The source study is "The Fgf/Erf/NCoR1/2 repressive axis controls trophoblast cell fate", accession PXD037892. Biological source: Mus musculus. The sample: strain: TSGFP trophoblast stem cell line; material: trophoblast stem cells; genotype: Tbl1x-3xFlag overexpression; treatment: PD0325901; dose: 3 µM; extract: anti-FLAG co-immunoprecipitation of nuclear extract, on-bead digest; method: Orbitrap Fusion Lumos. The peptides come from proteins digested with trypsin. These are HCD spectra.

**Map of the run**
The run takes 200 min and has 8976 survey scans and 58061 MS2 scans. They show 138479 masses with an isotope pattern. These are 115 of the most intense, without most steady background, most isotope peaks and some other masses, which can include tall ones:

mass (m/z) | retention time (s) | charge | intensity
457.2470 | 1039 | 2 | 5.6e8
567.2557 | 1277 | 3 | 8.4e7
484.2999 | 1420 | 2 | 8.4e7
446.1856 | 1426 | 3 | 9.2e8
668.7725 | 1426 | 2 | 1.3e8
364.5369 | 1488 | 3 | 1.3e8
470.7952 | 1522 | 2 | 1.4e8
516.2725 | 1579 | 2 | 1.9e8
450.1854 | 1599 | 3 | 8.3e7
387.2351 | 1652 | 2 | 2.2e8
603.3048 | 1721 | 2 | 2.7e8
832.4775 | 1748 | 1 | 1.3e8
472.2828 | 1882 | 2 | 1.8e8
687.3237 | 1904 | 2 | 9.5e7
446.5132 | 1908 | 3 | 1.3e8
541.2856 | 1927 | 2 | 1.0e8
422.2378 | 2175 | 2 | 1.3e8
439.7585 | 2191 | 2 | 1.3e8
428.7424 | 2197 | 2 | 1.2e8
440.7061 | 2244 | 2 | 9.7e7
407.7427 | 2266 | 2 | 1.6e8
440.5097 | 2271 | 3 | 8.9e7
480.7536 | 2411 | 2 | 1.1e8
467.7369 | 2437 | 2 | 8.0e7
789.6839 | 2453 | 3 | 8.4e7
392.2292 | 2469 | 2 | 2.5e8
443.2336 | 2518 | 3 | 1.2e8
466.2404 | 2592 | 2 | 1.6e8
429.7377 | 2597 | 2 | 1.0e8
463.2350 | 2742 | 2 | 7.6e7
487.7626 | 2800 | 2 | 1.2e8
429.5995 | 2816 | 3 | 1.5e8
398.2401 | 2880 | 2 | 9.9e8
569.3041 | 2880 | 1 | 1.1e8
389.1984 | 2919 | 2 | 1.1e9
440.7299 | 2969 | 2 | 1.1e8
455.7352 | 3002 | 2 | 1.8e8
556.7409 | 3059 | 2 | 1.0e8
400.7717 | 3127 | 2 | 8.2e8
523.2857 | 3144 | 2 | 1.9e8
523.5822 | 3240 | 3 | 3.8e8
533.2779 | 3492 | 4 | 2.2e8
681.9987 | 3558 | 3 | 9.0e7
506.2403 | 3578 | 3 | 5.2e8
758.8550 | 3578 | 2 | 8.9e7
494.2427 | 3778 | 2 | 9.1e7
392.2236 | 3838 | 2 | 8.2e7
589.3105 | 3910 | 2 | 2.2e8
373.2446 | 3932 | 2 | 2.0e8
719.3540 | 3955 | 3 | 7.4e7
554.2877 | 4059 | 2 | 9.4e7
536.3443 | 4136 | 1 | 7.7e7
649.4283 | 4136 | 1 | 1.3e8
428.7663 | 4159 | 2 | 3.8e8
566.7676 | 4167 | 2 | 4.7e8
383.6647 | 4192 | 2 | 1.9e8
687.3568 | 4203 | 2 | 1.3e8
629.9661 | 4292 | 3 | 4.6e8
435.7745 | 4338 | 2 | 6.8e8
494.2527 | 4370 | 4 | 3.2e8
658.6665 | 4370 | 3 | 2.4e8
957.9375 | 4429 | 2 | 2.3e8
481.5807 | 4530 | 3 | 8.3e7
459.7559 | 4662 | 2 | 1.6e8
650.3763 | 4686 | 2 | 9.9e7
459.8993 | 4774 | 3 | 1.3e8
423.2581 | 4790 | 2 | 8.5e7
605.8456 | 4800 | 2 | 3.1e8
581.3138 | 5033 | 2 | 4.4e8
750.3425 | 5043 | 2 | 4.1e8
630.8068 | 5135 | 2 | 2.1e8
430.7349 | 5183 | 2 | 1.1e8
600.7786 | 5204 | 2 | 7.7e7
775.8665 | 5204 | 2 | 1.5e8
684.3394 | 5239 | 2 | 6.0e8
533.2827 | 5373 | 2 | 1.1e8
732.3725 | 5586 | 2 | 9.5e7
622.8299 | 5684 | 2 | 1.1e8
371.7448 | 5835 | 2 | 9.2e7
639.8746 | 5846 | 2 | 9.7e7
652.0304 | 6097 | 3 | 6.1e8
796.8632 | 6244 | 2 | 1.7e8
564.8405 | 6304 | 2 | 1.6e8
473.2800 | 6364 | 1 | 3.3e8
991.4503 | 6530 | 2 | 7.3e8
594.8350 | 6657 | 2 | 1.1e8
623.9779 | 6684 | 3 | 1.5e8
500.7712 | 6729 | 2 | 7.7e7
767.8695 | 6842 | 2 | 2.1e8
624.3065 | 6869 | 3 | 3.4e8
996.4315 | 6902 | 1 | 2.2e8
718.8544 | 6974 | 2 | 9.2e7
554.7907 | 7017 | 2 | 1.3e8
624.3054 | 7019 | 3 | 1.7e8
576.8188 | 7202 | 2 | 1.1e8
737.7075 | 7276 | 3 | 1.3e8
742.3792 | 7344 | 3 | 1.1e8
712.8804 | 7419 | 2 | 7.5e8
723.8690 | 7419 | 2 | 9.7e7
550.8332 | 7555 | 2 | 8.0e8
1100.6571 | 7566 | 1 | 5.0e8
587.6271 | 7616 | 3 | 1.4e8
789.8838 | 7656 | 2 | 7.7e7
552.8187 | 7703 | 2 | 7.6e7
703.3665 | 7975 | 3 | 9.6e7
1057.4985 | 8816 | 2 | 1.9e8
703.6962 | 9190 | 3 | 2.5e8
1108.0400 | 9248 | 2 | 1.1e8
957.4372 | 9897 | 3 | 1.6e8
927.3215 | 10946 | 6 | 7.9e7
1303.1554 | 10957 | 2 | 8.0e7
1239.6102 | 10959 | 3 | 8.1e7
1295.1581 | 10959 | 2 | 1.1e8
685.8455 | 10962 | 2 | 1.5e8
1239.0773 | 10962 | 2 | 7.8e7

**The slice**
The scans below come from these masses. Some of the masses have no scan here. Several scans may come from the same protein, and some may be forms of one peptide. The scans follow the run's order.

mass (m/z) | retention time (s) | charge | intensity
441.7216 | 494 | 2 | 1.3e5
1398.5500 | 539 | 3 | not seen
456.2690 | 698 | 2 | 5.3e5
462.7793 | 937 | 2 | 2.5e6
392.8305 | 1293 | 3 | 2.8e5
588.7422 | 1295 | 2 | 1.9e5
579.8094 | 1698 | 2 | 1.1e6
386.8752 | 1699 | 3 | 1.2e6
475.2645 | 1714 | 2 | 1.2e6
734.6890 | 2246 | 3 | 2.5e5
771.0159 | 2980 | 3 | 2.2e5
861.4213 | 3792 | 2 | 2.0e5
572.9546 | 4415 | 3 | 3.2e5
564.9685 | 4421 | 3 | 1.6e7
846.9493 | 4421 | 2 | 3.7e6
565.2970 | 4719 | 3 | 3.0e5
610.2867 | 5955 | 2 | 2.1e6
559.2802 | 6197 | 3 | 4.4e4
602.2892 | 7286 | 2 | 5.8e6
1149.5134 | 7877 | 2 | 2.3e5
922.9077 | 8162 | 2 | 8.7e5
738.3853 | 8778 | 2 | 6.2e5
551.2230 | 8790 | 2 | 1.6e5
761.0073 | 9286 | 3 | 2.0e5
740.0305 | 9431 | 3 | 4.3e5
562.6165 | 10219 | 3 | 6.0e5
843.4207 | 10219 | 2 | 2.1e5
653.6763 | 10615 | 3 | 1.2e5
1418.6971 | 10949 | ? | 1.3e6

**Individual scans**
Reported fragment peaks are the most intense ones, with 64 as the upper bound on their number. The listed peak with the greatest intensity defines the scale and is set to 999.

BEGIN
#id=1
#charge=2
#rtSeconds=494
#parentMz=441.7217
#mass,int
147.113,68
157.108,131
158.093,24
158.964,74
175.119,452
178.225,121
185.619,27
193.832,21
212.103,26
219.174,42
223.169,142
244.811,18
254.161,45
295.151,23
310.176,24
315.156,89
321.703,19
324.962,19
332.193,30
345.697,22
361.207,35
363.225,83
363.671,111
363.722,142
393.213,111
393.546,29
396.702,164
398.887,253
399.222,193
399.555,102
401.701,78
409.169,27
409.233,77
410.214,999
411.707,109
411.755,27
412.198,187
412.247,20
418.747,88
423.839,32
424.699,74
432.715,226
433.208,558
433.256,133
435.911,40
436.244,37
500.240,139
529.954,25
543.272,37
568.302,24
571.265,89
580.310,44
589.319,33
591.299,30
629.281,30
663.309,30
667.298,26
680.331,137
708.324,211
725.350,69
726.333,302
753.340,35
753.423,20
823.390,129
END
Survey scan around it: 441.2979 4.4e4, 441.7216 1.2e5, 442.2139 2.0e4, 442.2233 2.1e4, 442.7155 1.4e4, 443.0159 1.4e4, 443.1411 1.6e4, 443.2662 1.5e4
Fragment assignments: 175.12 y1 | 500.24 y4 | 629.28 y5 | 726.33 y6 | 363.67 y6^2+ | 254.16 b2 | 571.27 b5 | 708.32 b6 | 157.11 y1-18 | 158.09 y1-17 | 295.15 y2-17 | 212.10 b4-17^2+ | 543.27 a5 | 680.33 a6 | 432.72 precursor-18^2+ | 433.21 precursor-17^2+
Ranked matches:
- RPEGMHR, 98%
From: DNA methyltransferase 1-associated protein 1 (Dmap1, Q9JI44)

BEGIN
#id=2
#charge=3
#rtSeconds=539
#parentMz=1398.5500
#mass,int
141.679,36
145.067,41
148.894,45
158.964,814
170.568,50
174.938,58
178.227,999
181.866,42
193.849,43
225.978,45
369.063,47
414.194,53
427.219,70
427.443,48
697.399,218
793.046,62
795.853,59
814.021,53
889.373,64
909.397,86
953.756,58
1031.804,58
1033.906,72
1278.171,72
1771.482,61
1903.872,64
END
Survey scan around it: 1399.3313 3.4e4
Fragment assignments: none made
Ranked matches: none found

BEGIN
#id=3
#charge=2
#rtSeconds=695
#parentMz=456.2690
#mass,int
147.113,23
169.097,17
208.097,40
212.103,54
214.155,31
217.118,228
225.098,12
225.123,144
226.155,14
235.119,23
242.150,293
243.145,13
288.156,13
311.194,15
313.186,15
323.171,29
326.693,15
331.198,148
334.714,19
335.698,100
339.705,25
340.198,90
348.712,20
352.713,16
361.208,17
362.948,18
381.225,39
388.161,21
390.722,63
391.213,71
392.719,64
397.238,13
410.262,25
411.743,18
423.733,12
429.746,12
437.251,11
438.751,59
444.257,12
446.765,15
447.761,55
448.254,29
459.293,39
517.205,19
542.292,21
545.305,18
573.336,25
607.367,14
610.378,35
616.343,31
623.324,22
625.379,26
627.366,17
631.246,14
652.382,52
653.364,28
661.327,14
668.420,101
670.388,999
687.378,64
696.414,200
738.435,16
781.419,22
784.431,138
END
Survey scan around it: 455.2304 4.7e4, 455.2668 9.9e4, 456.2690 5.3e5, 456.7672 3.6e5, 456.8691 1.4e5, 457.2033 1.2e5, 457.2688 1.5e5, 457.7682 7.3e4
Fragment assignments: 147.11 y1 | 331.20 y3 | 459.29 y4 | 573.34 y5 | 670.39 y6 | 335.70 y6^2+ | 242.15 b2 | 217.12 y2-17 | 313.19 y3-18 | 652.38 y6-18 | 653.36 y6-17 | 326.69 y6-18^2+ | 781.42 y7-17 | 390.72 y7-18^2+ | 391.21 y7-17^2+ | 225.12 b2-17 | 214.16 a2 | 212.10 int(PN) | 226.16 int(KP) | 243.15 int(NK) | 340.20 int(PNK) | 437.25 int(PNKP)
Ranked matches:
- LQPNKPSK, 99%
From: Protein SDA1 homolog (Sdad1, Q80UZ2)
Likely interfering peptide: HSYENDGGQPHK (3+), giving 225.10 b2 | 381.23 y3 | 388.16 b3 | 517.21 b4 | 623.32 y6 | 631.25 b5

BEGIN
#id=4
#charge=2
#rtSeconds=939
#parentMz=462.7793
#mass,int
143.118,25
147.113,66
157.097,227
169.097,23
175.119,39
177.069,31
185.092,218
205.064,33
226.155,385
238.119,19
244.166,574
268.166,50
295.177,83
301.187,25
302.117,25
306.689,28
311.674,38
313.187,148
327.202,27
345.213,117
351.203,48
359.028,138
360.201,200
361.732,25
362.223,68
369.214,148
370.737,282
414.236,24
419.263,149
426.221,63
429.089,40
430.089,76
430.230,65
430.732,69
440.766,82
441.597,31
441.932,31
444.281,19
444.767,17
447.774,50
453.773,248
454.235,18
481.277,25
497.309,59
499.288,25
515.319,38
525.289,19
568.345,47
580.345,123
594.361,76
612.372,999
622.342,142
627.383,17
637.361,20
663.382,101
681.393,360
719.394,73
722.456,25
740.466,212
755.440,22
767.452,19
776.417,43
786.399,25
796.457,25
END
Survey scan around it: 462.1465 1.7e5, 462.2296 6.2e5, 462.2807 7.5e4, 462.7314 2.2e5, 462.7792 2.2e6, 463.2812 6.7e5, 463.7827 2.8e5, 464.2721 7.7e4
Fragment assignments: 147.11 y1 | 244.17 y2 | 345.21 y3 | 444.28 y4 | 515.32 y5 | 612.37 y6 | 306.69 y6^2+ | 740.47 y7 | 370.74 y7^2+ | 419.26 y8^2+ | 185.09 b2 | 313.19 b3 | 481.28 b5 | 580.35 b6 | 681.39 b7 | 226.16 y2-18 | 327.20 y3-18 | 497.31 y5-18 | 594.36 y6-18 | 722.46 y7-18 | 361.73 y7-18^2+ | 362.22 y7-17^2+ | 295.18 b3-18 | 663.38 b7-18 | 157.10 a2 | 453.77 precursor-18^2+ | 169.10 int(PA) | 268.17 int(PAV) | 369.21 int(PAVT)
Ranked matches:
- SPKPAVTPK, 90%
Likely interfering peptide: M(+15.99)GPPVGGHR (2+), giving 175.12 y1 | 205.06 b2 | 302.12 b3 | 426.22 y4 | 525.29 y5 | 622.34 y6 | 719.39 y7 | 776.42 y8

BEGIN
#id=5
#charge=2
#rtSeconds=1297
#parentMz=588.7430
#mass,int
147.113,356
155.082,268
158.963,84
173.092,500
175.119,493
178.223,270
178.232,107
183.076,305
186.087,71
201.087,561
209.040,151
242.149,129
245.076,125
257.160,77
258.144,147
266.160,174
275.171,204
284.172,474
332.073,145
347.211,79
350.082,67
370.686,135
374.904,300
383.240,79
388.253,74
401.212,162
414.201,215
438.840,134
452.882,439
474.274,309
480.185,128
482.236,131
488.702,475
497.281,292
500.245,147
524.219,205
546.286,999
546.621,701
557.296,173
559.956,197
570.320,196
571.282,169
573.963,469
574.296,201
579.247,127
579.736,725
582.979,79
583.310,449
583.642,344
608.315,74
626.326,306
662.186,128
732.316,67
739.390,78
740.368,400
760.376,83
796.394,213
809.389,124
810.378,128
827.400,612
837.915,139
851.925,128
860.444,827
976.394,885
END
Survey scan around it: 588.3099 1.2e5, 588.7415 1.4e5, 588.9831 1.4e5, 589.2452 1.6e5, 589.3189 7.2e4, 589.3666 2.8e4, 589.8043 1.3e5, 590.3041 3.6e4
Fragment assignments: 147.11 y1 | 284.17 y2 | 383.24 y3 | 497.28 y4 | 626.33 y5 | 740.37 y6 | 370.69 y6^2+ | 827.40 y7 | 414.20 y7^2+ | 976.39 y8 | 488.70 y8^2+ | 524.22 y9^2+ | 201.09 b2 | 350.08 b3 | 266.16 y2-18 | 608.32 y5-18 | 809.39 y7-18 | 810.38 y7-17 | 480.19 y8-17^2+ | 183.08 b2-18 | 332.07 b3-18 | 662.19 b6-18 | 173.09 a2 | 579.74 precursor-18^2+
Ranked matches:
- EAC(+45.99)SNENVHK, 99%
From: RNA-binding protein FXR2 (Fxr2, Q9WVR4)

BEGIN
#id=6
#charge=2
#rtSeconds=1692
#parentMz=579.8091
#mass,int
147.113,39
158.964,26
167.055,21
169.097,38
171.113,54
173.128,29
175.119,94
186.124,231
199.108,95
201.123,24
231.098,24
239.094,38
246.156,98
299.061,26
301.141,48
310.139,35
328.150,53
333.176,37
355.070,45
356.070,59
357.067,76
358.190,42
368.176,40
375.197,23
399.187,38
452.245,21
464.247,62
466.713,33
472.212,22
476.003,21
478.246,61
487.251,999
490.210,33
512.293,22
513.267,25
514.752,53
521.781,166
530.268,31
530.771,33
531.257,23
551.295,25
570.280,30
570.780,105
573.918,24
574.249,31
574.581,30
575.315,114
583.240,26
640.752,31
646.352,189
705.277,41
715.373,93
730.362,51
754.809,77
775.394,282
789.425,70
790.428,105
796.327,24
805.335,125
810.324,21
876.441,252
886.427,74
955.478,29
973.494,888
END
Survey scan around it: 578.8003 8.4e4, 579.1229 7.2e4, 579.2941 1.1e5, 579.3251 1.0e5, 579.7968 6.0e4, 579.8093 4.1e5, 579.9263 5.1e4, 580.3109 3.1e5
Fragment assignments: 175.12 y1 | 246.16 y2 | 375.20 y3 | 575.32 y5 | 646.35 y6 | 775.39 y7 | 876.44 y8 | 973.49 y9 | 487.25 y9^2+ | 551.30 y10^2+ | 186.12 b2 | 513.27 b5 | 955.48 y9-18 | 478.25 y9-18^2+ | 169.10 b2-17 | 171.11 int(PT-28) | 173.13 int(SI-28) | 199.11 int(PT) | 201.12 int(SI) | 231.10 int(TE) | 310.14 int(PTE-18) | 328.15 int(PTE) | 399.19 int(PTEA)
Ranked matches:
- GKPTEASIEAR, 99%
From: Protein SDA1 homolog (Sdad1, Q80UZ2)

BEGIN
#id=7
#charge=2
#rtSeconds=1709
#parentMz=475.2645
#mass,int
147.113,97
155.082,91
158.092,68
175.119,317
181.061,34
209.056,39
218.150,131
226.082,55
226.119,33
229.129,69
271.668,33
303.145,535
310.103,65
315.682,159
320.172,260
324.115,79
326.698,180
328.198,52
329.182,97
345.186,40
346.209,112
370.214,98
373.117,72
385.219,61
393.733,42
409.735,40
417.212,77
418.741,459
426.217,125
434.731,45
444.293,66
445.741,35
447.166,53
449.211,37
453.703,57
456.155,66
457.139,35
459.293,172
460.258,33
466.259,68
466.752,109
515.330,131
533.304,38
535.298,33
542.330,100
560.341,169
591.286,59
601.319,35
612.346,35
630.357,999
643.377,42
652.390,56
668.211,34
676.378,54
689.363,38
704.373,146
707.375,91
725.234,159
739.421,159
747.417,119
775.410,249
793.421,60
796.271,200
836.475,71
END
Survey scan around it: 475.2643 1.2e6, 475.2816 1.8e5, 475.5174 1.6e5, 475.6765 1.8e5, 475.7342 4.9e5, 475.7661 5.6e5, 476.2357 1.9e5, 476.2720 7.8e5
Fragment assignments: 175.12 y1 | 533.30 y5 | 630.36 y6 | 315.68 y6^2+ | 393.73 y7^2+ | 320.17 b2 | 591.29 b5 | 704.37 b6 | 775.41 b7 | 158.09 y1-17 | 229.13 y2-17 | 612.35 y6-18 | 385.22 y7-17^2+ | 303.15 b2-17 | 676.38 a6 | 747.42 a7 | 466.26 precursor-18^2+ | 466.75 precursor-17^2+
Ranked matches:
- YRPSSLAR, 99%
From: Replication factor C subunit 3 (Rfc3, Q8R323)
Likely interfering peptide: ENM(+15.99)TLQAK (2+), giving 147.11 y1 | 218.15 y2 | 346.21 y3 | 459.29 y4 | 560.34 y5 | 707.38 y6

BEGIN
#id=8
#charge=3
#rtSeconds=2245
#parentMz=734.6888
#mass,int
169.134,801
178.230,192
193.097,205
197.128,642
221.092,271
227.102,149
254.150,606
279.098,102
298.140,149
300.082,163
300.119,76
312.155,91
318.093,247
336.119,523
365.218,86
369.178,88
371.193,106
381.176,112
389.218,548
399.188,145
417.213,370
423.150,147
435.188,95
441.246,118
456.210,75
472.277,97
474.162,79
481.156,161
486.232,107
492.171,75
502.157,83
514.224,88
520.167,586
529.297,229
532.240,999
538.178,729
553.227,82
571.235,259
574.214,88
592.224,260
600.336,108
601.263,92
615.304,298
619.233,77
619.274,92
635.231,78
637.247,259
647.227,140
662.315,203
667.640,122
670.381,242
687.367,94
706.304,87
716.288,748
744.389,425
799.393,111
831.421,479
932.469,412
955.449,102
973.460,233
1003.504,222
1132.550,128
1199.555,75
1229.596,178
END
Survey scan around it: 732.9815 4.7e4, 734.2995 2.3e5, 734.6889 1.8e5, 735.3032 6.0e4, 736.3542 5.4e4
Fragment assignments: 472.28 y4 | 529.30 y5 | 600.34 y6 | 687.37 y7 | 744.39 y8 | 831.42 y9 | 932.47 y10 | 1003.50 y11 | 1132.55 y12 | 1229.60 y13 | 615.30 y13^2+ | 799.39 b8 | 973.46 b10 | 1199.56 b12 | 955.45 b10-18 | 254.15 int(GPV) | 298.14 int(PEA) | 399.19 int(PEAT)
Ranked matches:
- SEKPAQSASSPEATSGSAGPVEK, 99%
From: Histone-lysine N-methyltransferase NSD3 (Nsd3, Q6P2L6)

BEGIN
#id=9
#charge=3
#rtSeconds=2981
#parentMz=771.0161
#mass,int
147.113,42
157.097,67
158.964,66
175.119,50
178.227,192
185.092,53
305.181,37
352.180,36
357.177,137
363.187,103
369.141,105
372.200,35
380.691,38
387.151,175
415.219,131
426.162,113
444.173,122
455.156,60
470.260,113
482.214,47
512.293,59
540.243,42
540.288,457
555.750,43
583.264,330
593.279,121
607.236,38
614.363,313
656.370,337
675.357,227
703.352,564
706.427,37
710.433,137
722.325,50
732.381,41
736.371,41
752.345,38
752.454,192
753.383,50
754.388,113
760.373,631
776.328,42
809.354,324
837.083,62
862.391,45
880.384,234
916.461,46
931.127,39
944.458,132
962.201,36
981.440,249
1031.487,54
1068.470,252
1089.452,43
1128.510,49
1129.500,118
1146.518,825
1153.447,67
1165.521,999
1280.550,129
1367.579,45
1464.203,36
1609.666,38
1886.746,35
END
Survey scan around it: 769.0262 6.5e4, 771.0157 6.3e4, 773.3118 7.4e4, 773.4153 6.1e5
Fragment assignments: 147.11 y1 | 363.19 y3 | 593.28 y5 | 722.33 y6 | 809.35 y7 | 880.38 y8 | 981.44 y9 | 1068.47 y10 | 1165.52 y11 | 583.26 y11^2+ | 1280.55 y12 | 1367.58 y13 | 372.20 b4 | 540.29 b6 | 703.35 b7 | 352.18 b7^2+ | 760.37 b8 | 380.69 b8^2+ | 944.46 b10 | 1031.49 b11 | 1146.52 b12 | 482.21 y9-18^2+ | 1128.51 b12-18 | 1129.50 b12-17 | 512.29 a6 | 675.36 a7 | 732.38 a8 | 916.46 a10 | 157.10 int(PS-28) | 185.09 int(PS) | 357.18 int(PSTA) | 387.15 int(PSSD)
Ranked matches:
- RTGGPAYGPSSDPSTASETESEK, 99%
From: RNA-binding protein FXR2 (Fxr2, Q9WVR4)

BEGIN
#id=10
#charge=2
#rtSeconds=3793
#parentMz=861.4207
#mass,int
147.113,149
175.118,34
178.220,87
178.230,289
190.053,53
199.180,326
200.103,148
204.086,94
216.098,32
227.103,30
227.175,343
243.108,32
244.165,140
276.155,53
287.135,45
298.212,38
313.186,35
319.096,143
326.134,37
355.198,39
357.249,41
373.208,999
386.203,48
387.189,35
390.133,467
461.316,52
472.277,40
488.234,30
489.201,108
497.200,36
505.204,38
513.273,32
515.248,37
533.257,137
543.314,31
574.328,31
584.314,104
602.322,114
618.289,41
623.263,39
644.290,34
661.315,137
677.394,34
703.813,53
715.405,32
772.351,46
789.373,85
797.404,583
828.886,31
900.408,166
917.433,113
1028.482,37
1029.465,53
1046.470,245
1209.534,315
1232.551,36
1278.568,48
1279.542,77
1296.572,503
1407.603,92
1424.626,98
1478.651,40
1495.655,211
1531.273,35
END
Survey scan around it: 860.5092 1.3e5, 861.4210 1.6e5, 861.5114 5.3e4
Fragment assignments: 147.11 y1 | 276.16 y2 | 533.26 y4 | 661.32 y5 | 789.37 y6 | 917.43 y7 | 1046.47 y8 | 1209.53 y9 | 1296.57 y10 | 1424.63 y11 | 1495.66 y12 | 227.18 b2 | 298.21 b3 | 386.20 y3-18 | 387.19 y3-17 | 515.25 y4-18 | 644.29 y5-17 | 772.35 y6-17 | 900.41 y7-17 | 1278.57 y10-18 | 1279.54 y10-17 | 1407.60 y11-17 | 703.81 y11-18^2+ | 1478.65 y12-17 | 199.18 a2 | 200.10 int(AQ) | 216.10 int(QS) | 287.14 int(AQS) | 313.19 int(LAQ)
Ranked matches:
- LLAQSYEQQQEQEK, 99%
From: Angiomotin-like protein 2 (Amotl2, Q8K371)

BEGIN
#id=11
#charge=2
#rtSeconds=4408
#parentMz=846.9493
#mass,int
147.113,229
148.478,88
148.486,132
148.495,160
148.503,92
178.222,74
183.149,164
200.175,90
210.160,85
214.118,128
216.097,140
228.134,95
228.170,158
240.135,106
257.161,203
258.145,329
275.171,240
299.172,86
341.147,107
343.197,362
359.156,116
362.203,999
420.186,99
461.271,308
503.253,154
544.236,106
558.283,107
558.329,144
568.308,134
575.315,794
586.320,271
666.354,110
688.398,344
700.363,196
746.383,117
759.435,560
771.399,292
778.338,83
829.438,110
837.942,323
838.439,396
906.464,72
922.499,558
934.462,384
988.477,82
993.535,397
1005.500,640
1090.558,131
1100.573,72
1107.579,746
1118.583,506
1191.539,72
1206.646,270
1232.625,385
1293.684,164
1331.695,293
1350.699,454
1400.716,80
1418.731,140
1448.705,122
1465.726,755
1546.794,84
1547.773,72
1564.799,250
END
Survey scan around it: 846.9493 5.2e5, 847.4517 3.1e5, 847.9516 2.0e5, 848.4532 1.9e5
Fragment assignments: 147.11 y1 | 275.17 y2 | 362.20 y3 | 461.27 y4 | 575.32 y5 | 688.40 y6 | 759.44 y7 | 922.50 y8 | 993.54 y9 | 1107.58 y10 | 1206.65 y11 | 1293.68 y12 | 1350.70 y13 | 1465.73 y14 | 1564.80 y15 | 228.17 b2 | 343.20 b3 | 586.32 b6 | 700.36 b7 | 771.40 b8 | 934.46 b9 | 1005.50 b10 | 503.25 b10^2+ | 1118.58 b11 | 1232.63 b12 | 1331.70 b13 | 666.35 b13^2+ | 1418.73 b14 | 1546.79 b15 | 257.16 y2-18 | 258.15 y2-17 | 558.28 y5-17 | 1090.56 y10-17 | 1448.71 y14-17 | 1547.77 y15-17 | 210.16 b2-18 | 568.31 b6-18 | 988.48 b10-17 | 1100.57 b11-18 | 1400.72 b14-18 | 200.18 a2 | 906.46 a9 | 837.94 precursor-18^2+ | 838.44 precursor-17^2+ | 214.12 int(VN) | 216.10 int(SQ) | 228.13 int(IN) | 299.17 int(AIN) | 359.16 int(VDGS) | 420.19 int(NAYA)
Ranked matches:
- KVDGSVNAYAINVSQK, 99%
From: U4/U6.U5 small nuclear ribonucleoprotein 27 kDa protein (Snrnp27, Q8K194)

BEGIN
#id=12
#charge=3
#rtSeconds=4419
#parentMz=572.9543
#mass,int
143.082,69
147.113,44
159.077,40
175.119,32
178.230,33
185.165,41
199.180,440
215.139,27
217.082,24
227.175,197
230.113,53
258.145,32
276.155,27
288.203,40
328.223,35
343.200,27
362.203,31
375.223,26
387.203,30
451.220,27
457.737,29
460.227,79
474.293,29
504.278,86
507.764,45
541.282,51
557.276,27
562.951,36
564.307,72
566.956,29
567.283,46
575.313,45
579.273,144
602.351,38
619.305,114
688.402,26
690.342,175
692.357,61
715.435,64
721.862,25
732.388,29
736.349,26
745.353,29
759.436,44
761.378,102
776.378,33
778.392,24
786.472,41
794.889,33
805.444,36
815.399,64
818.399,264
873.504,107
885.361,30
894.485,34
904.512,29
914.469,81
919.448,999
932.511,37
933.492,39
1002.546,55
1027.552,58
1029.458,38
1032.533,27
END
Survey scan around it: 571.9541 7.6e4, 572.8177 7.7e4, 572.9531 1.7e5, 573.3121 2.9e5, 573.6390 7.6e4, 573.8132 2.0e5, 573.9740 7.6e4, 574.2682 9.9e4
Fragment assignments: 147.11 y1 | 362.20 y3 | 575.31 y5 | 688.40 y6 | 759.44 y7 | 745.35 y14^2+ | 794.89 y15^2+ | 1029.46 b10 | 258.15 y2-17 | 736.35 y14-18^2+ | 566.96 precursor-18^3+ | 567.28 precursor-17^3+
Ranked matches:
- KVDGSVNAYAINVSQK and an aluminium ion in place of three protons (+23.958 Da), position not fixed by the fragments, 40%
From: U4/U6.U5 small nuclear ribonucleoprotein 27 kDa protein (Snrnp27, Q8K194), if the peptide is right

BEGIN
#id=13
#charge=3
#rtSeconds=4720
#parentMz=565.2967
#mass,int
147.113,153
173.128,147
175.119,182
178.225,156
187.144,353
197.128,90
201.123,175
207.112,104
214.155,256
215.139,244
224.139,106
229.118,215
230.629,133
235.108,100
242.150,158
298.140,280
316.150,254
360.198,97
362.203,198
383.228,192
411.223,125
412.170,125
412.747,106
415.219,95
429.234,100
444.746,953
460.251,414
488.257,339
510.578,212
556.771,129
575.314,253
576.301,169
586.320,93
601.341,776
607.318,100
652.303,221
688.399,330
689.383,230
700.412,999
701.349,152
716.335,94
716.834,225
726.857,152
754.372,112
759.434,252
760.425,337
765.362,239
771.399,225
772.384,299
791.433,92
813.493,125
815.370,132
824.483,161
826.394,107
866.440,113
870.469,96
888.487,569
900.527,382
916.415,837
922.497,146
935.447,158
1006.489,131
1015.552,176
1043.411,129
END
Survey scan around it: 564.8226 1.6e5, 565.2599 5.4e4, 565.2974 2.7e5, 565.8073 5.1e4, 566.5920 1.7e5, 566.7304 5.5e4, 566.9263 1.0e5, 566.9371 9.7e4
Relative to scan 11, the neutral mass is about 0.98 Da heavier. The peaks in common include scan 11's b6, y1, y3, y5, y6, y7 and y8. Moved by the same mass: that scan's b7 to 701.35, b8 to 772.38, b9 to 935.45, b10 to 1006.49.
Fragment assignments: 147.11 y1 | 362.20 y3 | 575.31 y5 | 688.40 y6 | 759.43 y7 | 922.50 y8 | 586.32 b6 | 701.35 b7 | 772.38 b8 | 935.45 b9 | 1006.49 b10 | 754.37 b8-18
Ranked matches:
- KVDGSVN(+0.98)AYAINVSQK, 99%
From: U4/U6.U5 small nuclear ribonucleoprotein 27 kDa protein (Snrnp27, Q8K194)

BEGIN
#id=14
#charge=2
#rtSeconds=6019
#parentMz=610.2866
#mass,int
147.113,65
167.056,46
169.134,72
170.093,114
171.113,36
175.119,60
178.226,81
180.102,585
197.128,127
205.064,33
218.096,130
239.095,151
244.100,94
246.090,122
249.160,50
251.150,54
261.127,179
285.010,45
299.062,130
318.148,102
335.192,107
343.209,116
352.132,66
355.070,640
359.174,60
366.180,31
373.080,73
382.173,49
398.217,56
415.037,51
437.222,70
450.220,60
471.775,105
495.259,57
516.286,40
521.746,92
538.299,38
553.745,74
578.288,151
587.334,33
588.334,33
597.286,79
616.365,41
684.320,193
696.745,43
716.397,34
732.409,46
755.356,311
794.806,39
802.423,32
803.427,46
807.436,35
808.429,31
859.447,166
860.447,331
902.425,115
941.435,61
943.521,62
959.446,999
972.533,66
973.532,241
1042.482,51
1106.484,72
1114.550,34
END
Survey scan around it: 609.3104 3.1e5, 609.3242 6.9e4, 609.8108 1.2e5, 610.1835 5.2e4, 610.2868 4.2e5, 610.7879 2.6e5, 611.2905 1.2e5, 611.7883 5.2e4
Fragment assignments: 147.11 y1 | 335.19 y3 | 450.22 y4 | 597.29 y5 | 684.32 y6 | 755.36 y7 | 902.43 y8 | 959.45 y9 | 1106.48 y10 | 553.75 y10^2+ | 261.13 b2 | 318.15 b3 | 941.44 y9-18 | 1042.48 y10-64 | 521.75 y10-64^2+ | 197.13 b2-64 | 578.29 precursor-64^2+ | 352.13 int(M(+15.99)GF)
Ranked matches:
- LM(+15.99)GFASFDSTK, 99%
From: U4/U6.U5 small nuclear ribonucleoprotein 27 kDa protein (Snrnp27, Q8K194)
Likely interfering peptide: NMLGSQMLPAR (2+), giving 175.12 y1 | 246.09 b2 | 343.21 y3 | 359.17 b3 | 587.33 y5 | 802.42 y7 | 859.45 y8 | 972.53 y9

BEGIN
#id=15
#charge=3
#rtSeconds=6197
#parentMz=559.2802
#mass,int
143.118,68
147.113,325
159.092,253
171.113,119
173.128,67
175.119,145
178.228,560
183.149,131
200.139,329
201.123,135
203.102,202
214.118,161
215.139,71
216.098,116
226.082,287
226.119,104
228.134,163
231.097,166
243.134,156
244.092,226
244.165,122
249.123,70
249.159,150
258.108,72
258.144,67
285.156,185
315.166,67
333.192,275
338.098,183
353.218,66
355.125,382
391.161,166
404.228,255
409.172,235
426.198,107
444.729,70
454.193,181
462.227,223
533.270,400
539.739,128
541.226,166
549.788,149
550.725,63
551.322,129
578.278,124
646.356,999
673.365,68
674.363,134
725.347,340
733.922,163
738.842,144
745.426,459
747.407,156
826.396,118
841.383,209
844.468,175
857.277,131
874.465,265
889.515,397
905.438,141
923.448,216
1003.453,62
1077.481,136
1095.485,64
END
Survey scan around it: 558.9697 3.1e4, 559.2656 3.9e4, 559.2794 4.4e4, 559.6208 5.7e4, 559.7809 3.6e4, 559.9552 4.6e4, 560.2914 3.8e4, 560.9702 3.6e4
Fragment assignments: none made
Ranked matches: none found

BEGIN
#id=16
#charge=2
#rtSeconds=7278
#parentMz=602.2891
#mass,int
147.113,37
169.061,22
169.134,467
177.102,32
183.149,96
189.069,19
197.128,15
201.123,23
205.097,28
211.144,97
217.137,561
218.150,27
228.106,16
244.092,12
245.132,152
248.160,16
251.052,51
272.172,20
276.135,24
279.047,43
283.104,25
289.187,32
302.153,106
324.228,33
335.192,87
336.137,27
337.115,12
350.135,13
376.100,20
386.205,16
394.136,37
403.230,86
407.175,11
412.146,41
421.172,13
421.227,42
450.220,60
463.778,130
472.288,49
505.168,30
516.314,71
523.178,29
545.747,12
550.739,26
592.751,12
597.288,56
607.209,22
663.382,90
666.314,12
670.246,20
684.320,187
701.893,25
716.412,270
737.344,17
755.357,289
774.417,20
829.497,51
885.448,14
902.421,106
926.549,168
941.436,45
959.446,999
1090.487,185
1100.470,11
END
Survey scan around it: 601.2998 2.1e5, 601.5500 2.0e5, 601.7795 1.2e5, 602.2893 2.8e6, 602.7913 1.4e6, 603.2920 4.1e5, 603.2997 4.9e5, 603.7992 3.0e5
Relative to scan 14, this peptide measures about 16.00 Da lighter. Recurring here: that scan's y1, y3, y4, y5, y6, y7, y8 and y9. Moved by the same mass, divided by the ion's charge: scan 14's b2 to 245.13, b3 to 302.15, y10 to 1090.49, y10^2+ to 545.75.
Fragment assignments: 147.11 y1 | 248.16 y2 | 335.19 y3 | 450.22 y4 | 597.29 y5 | 684.32 y6 | 755.36 y7 | 902.42 y8 | 959.45 y9 | 1090.49 y10 | 545.75 y10^2+ | 245.13 b2 | 302.15 b3 | 666.31 y6-18 | 737.34 y7-18 | 941.44 y9-18 | 217.14 a2 | 177.10 int(GF-28) | 189.07 int(MG) | 205.10 int(GF) | 276.14 int(GFA) | 336.14 int(MGF) | 350.14 int(SFD) | 407.18 int(MGFA) | 421.17 int(ASFD)
Ranked matches:
- LMGFASFDSTK, 99%
From: U4/U6.U5 small nuclear ribonucleoprotein 27 kDa protein (Snrnp27, Q8K194)

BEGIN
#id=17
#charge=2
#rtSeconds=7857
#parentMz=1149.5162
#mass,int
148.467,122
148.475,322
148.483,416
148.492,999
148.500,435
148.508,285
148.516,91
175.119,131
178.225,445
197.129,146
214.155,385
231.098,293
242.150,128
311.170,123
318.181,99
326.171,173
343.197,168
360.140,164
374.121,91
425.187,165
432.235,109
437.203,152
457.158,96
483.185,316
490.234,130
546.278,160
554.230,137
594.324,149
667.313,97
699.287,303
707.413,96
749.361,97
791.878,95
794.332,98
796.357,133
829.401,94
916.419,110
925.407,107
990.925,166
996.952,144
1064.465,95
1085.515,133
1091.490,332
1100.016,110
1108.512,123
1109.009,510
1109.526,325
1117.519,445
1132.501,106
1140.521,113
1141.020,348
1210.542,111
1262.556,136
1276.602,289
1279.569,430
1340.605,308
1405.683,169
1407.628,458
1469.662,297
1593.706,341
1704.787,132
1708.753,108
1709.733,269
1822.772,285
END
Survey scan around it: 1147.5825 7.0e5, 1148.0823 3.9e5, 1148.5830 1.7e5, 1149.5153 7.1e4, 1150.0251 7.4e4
Fragment assignments: 425.19 y3 | 554.23 y4 | 667.31 y5 | 796.36 y6 | 925.41 y7 | 1340.61 y11 | 1469.66 y12 | 791.88 y13^2+ | 242.15 b2 | 343.20 b3 | 829.40 b7 | 490.23 y4-64 | 1091.49 y9-64 | 1276.60 y11-64 | 326.17 b3-17 | 699.29 b6-17 | 214.16 a2 | 1117.52 precursor-64^2+ | 1140.52 precursor-18^2+ | 1141.02 precursor-17^2+ | 360.14 int(TEE) | 374.12 int(EED)
Ranked matches:
- QITEEDLEGKTEEEIEM(+15.99)MK, 60%
- QITEEDLEGKTEEEIEMM(+15.99)K, 40%
From: U4/U6.U5 small nuclear ribonucleoprotein 27 kDa protein (Snrnp27, Q8K194)

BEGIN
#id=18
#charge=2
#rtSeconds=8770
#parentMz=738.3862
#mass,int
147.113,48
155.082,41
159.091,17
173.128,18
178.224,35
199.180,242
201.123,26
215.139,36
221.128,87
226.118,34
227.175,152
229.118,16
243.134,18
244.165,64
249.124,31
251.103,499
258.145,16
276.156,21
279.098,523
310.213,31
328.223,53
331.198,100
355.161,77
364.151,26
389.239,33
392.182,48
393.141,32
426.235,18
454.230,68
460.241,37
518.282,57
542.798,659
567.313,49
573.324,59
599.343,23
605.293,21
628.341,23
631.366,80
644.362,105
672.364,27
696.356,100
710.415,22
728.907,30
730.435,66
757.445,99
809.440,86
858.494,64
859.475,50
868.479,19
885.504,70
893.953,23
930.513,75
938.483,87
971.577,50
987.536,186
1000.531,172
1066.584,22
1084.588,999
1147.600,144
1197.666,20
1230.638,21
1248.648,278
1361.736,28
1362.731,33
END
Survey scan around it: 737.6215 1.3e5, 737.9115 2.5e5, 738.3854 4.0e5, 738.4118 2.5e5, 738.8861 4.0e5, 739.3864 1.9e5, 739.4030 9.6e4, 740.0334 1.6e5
Fragment assignments: 147.11 y1 | 276.16 y2 | 389.24 y3 | 518.28 y4 | 631.37 y5 | 730.44 y6 | 859.48 y7 | 930.51 y8 | 987.54 y9 | 1084.59 y10 | 542.80 y10^2+ | 1197.67 y11 | 599.34 y11^2+ | 279.10 b2 | 392.18 b3 | 258.15 y2-18 | 1066.58 y10-18 | 672.36 y12-17^2+ | 251.10 a2 | 155.08 int(PG) | 201.12 int(EV-28) | 215.14 int(LE-28) | 226.12 int(PGA) | 229.12 int(EV) | 243.13 int(LE) | 355.16 int(PGAE) | 454.23 int(PGAEV) | 567.31 int(PGAEVL)
Ranked matches:
- DYIPGAEVLELEK, 99%
From: Protein SDA1 homolog (Sdad1, Q80UZ2)

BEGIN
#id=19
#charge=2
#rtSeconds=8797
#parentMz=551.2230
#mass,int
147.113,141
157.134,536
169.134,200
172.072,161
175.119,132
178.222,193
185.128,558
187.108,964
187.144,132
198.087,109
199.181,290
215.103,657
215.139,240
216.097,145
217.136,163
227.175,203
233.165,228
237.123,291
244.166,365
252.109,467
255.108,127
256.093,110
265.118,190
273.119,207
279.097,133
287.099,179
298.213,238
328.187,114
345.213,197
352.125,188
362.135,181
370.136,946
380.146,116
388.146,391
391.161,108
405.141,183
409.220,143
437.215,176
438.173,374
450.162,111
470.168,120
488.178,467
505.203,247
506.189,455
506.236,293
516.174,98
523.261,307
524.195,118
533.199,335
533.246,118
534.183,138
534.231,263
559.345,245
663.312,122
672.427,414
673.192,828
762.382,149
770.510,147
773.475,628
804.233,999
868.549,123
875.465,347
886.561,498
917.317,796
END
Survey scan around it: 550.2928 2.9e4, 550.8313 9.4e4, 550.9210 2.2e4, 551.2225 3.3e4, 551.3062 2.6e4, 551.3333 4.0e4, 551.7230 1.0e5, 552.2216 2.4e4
Fragment assignments: 175.12 y1 | 524.20 y4 | 673.19 y5 | 804.23 y6 | 917.32 y7 | 185.13 b2 | 298.21 b3 | 506.19 y4-18 | 157.13 a2
Ranked matches:
- ALLMC(+45.99)EAC(+45.99)R, 99%
From: Replication factor C subunit 3 (Rfc3, Q8R323)
Likely interfering peptide: DVLTITLTPK (2+), giving 147.11 y1 | 215.10 b2 | 244.17 y2 | 328.19 b3 | 345.21 y3 | 559.35 y5 | 672.43 y6 | 773.48 y7 | 886.56 y8

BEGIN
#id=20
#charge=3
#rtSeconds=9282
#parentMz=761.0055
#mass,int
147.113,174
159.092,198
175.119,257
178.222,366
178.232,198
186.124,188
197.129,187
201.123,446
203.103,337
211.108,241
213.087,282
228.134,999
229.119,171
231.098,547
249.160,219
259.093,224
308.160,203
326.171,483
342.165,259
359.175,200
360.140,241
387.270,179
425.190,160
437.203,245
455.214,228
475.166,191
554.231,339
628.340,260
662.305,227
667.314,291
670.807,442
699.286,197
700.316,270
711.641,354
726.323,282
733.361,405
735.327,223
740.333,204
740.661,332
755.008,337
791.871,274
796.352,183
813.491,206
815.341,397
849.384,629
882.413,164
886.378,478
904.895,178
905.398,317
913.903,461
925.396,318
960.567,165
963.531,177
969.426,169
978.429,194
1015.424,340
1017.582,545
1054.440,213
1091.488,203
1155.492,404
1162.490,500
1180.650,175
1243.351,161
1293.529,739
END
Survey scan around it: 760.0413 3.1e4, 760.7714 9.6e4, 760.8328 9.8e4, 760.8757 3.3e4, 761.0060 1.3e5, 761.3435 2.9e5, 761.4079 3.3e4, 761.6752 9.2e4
Fragment assignments: 147.11 y1 | 425.19 y3 | 554.23 y4 | 667.31 y5 | 796.35 y6 | 925.40 y7 | 1054.44 y8 | 1155.49 y9 | 670.81 y11^2+ | 735.33 y12^2+ | 791.87 y13^2+ | 849.38 y14^2+ | 913.90 y15^2+ | 978.43 y16^2+ | 326.17 b3 | 455.21 b4 | 699.29 b6 | 1091.49 y9-64 | 726.32 y12-18^2+ | 904.90 y15-18^2+ | 905.40 y15-17^2+ | 969.43 y16-18^2+ | 308.16 b3-18 | 437.20 b4-18 | 197.13 a2 | 755.01 precursor-18^3+ | 360.14 int(TEE) | 475.17 int(TEED)
Ranked matches:
- (-17.03)-QITEEDLEGKTEEEIEM(+15.99)MK, 60%
- (-17.03)-QITEEDLEGKTEEEIEMM(+15.99)K, 40%
From: U4/U6.U5 small nuclear ribonucleoprotein 27 kDa protein (Snrnp27, Q8K194)

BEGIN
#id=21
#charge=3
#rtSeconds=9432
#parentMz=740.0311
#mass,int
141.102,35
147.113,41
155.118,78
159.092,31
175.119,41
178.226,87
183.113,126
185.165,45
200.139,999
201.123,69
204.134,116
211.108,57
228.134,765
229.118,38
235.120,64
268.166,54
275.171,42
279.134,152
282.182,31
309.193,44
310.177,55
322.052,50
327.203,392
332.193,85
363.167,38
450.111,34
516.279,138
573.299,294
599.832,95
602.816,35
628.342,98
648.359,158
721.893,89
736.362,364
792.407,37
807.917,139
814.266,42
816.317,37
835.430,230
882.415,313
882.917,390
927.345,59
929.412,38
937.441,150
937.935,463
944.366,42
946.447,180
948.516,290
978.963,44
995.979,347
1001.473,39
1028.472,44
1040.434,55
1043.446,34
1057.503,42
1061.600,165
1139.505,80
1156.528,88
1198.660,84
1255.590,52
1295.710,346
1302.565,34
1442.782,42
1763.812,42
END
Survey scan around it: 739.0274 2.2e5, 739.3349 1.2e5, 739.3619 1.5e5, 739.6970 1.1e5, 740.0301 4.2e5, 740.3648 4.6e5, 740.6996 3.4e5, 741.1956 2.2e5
Fragment assignments: 147.11 y1 | 204.13 y2 | 275.17 y3 | 332.19 y4 | 516.28 y6 | 573.30 y7 | 736.36 y8 | 835.43 y9 | 948.52 y10 | 1061.60 y11 | 1198.66 y12 | 599.83 y12^2+ | 1295.71 y13 | 648.36 y13^2+ | 1442.78 y14 | 721.89 y14^2+ | 807.92 y16^2+ | 1763.81 y17 | 882.42 y17^2+ | 946.45 y18^2+ | 995.98 y19^2+ | 228.13 b2 | 327.20 b3 | 937.44 y18-18^2+ | 937.94 y18-17^2+ | 211.11 b2-17 | 309.19 b3-18 | 310.18 b3-17 | 200.14 a2 | 235.12 int(PH) | 322.05 int(C(+45.99)GD) | 450.11 int(QC(+45.99)GD) | 882.92 y17^2+ 13C
Ranked matches:
- NLVQC(+45.99)GDFPHLLVYGPSGAGK, 99%
From: Replication factor C subunit 3 (Rfc3, Q8R323)

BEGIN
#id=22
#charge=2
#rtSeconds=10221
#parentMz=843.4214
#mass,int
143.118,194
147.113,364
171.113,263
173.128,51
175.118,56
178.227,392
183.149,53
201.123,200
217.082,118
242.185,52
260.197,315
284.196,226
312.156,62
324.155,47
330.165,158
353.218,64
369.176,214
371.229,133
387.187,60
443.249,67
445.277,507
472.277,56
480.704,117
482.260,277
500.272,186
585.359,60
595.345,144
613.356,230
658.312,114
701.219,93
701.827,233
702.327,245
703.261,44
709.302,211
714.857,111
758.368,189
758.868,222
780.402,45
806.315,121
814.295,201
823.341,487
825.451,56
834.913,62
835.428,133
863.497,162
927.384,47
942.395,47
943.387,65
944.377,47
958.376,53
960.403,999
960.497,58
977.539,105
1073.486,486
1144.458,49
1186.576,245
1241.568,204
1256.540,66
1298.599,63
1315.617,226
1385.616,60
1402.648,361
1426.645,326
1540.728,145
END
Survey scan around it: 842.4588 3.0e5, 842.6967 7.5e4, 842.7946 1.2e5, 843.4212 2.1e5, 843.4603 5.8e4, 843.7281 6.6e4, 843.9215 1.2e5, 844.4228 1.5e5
Fragment assignments: 147.11 y1 | 260.20 y2 | 445.28 y4 | 709.30 y6 | 823.34 y7 | 960.40 y8 | 480.70 y8^2+ | 1073.49 y9 | 1186.58 y10 | 1315.62 y11 | 658.31 y11^2+ | 1402.65 y12 | 701.83 y12^2+ | 758.37 y13^2+ | 171.11 b2 | 284.20 b3 | 371.23 b4 | 500.27 b5 | 613.36 b6 | 863.50 b8 | 977.54 b9 | 1241.57 b11 | 1298.60 b12 | 1426.65 b13 | 242.19 y2-18 | 806.32 y7-17 | 942.40 y8-18 | 1385.62 y12-17 | 353.22 b4-18 | 482.26 b5-18 | 595.35 b6-18 | 143.12 a2 | 472.28 a5 | 585.36 a6 | 834.91 precursor-17^2+ | 173.13 int(LS-28) | 201.12 int(LS) | 217.08 int(SE) | 312.16 int(LSE-18) | 330.17 int(LSE) | 443.25 int(LLSE) | 702.33 y12^2+ 13C | 758.87 y13^2+ 13C
Ranked matches:
- GLLSELLHNC(+45.99)DGQLK, 99%
From: Replication factor C subunit 3 (Rfc3, Q8R323)

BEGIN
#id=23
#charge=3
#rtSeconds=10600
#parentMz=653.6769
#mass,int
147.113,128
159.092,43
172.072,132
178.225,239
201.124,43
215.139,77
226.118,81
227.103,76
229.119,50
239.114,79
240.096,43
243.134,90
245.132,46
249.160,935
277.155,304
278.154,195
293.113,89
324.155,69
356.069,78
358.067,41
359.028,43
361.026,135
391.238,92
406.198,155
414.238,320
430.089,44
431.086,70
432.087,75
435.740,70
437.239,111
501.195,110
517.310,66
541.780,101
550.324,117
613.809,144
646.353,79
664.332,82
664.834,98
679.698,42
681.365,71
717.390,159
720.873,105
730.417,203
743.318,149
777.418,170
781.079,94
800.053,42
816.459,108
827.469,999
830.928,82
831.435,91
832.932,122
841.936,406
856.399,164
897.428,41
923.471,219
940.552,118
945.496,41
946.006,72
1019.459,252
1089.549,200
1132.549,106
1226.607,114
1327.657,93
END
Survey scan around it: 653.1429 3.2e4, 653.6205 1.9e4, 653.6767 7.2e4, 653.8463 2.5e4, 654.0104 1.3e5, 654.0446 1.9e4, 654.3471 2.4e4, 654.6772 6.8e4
Fragment assignments: 147.11 y1 | 278.15 y2 | 391.24 y3 | 730.42 y6 | 827.47 y7 | 414.24 y7^2+ | 940.55 y8 | 1089.55 y9 | 1226.61 y10 | 613.81 y10^2+ | 1327.66 y11 | 664.33 y11^2+ | 720.87 y12^2+ | 777.42 y13^2+ | 841.94 y14^2+ | 923.47 y15^2+ | 277.16 b2 | 406.20 b3 | 435.74 b7^2+ | 1132.55 b9 | 832.93 y14-18^2+ | 249.16 a2 | 215.14 int(LT) | 227.10 int(PE) | 239.11 int(TH) | 243.13 int(EL) | 245.13 int(IM) | 293.11 int(YE) | 324.16 int(PPE) | 437.24 int(IPPE) | 501.20 int(LTHC(+45.99)) | 550.32 int(PPEII) | 681.37 int(PPEIIM) | 664.83 y11^2+ 13C
Ranked matches:
- LYELLTHC(+45.99)IPPEIIMK, 99%
From: Replication factor C subunit 3 (Rfc3, Q8R323)

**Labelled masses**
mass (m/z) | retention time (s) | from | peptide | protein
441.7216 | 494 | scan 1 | RPEGMHR | Dmap1
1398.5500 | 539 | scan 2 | no label | -
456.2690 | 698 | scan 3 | LQPNKPSK | Sdad1
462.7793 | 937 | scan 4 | SPKPAVTPK | -
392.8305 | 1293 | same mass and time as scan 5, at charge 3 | EAC(+45.99)SNENVHK | Fxr2
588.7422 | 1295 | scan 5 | EAC(+45.99)SNENVHK | Fxr2
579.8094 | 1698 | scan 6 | GKPTEASIEAR | Sdad1
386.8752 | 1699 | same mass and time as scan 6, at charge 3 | GKPTEASIEAR | Sdad1
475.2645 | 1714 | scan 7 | YRPSSLAR | Rfc3
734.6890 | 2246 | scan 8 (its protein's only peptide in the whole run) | SEKPAQSASSPEATSGSAGPVEK | Nsd3 (rests on one peptide)
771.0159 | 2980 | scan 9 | RTGGPAYGPSSDPSTASETESEK | Fxr2
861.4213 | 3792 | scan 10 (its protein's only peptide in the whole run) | LLAQSYEQQQEQEK | Amotl2 (rests on one peptide)
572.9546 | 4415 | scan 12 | KVDGSVNAYAINVSQK plus an aluminium ion in place of three protons (+23.958 Da), site not determined (only a guess) | Snrnp27, if the peptide is right
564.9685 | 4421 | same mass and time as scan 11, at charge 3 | KVDGSVNAYAINVSQK | Snrnp27
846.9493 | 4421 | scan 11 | KVDGSVNAYAINVSQK | Snrnp27
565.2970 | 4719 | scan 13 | KVDGSVN(+0.98)AYAINVSQK | Snrnp27
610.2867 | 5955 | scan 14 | LM(+15.99)GFASFDSTK | Snrnp27
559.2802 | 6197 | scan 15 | no label | -
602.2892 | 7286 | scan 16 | LMGFASFDSTK | Snrnp27
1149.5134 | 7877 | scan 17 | QITEEDLEGKTEEEIEM(+15.99)MK (site uncertain) | Snrnp27
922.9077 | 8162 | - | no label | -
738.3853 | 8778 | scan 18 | DYIPGAEVLELEK | Sdad1
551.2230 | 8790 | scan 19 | ALLMC(+45.99)EAC(+45.99)R | Rfc3
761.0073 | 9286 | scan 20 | (-17.03)-QITEEDLEGKTEEEIEM(+15.99)MK (site uncertain) | Snrnp27
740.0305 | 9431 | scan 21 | NLVQC(+45.99)GDFPHLLVYGPSGAGK | Rfc3
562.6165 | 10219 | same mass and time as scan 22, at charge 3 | GLLSELLHNC(+45.99)DGQLK | Rfc3
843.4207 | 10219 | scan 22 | GLLSELLHNC(+45.99)DGQLK | Rfc3
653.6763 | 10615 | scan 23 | LYELLTHC(+45.99)IPPEIIMK | Rfc3
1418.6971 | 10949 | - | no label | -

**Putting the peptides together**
- Scans 3, 6 and 18: 3 peptides of Protein SDA1 homolog (Sdad1, Q80UZ2). These scans cover residues 47-54, 453-463 and 474-486 of its 687 residues.
- Scans 5 and 9: 2 peptides of RNA-binding protein FXR2 (Fxr2, Q9WVR4). These scans cover residues 149-158 and 439-461 of its 673 residues.
- Scans 7, 19, 21, 22 and 23: 5 peptides of Replication factor C subunit 3 (Rfc3, Q8R323). These scans cover residues 8-15, 28-48, 226-234 and 278-308 of its 356 residues.
- Scans 11, 13, 14, 16, 17 and 20: 3 peptides of U4/U6.U5 small nuclear ribonucleoprotein 27 kDa protein (Snrnp27, Q8K194). These scans cover residues 87-116 and 119-134 of its 155 residues. Scan 12 may belong here too.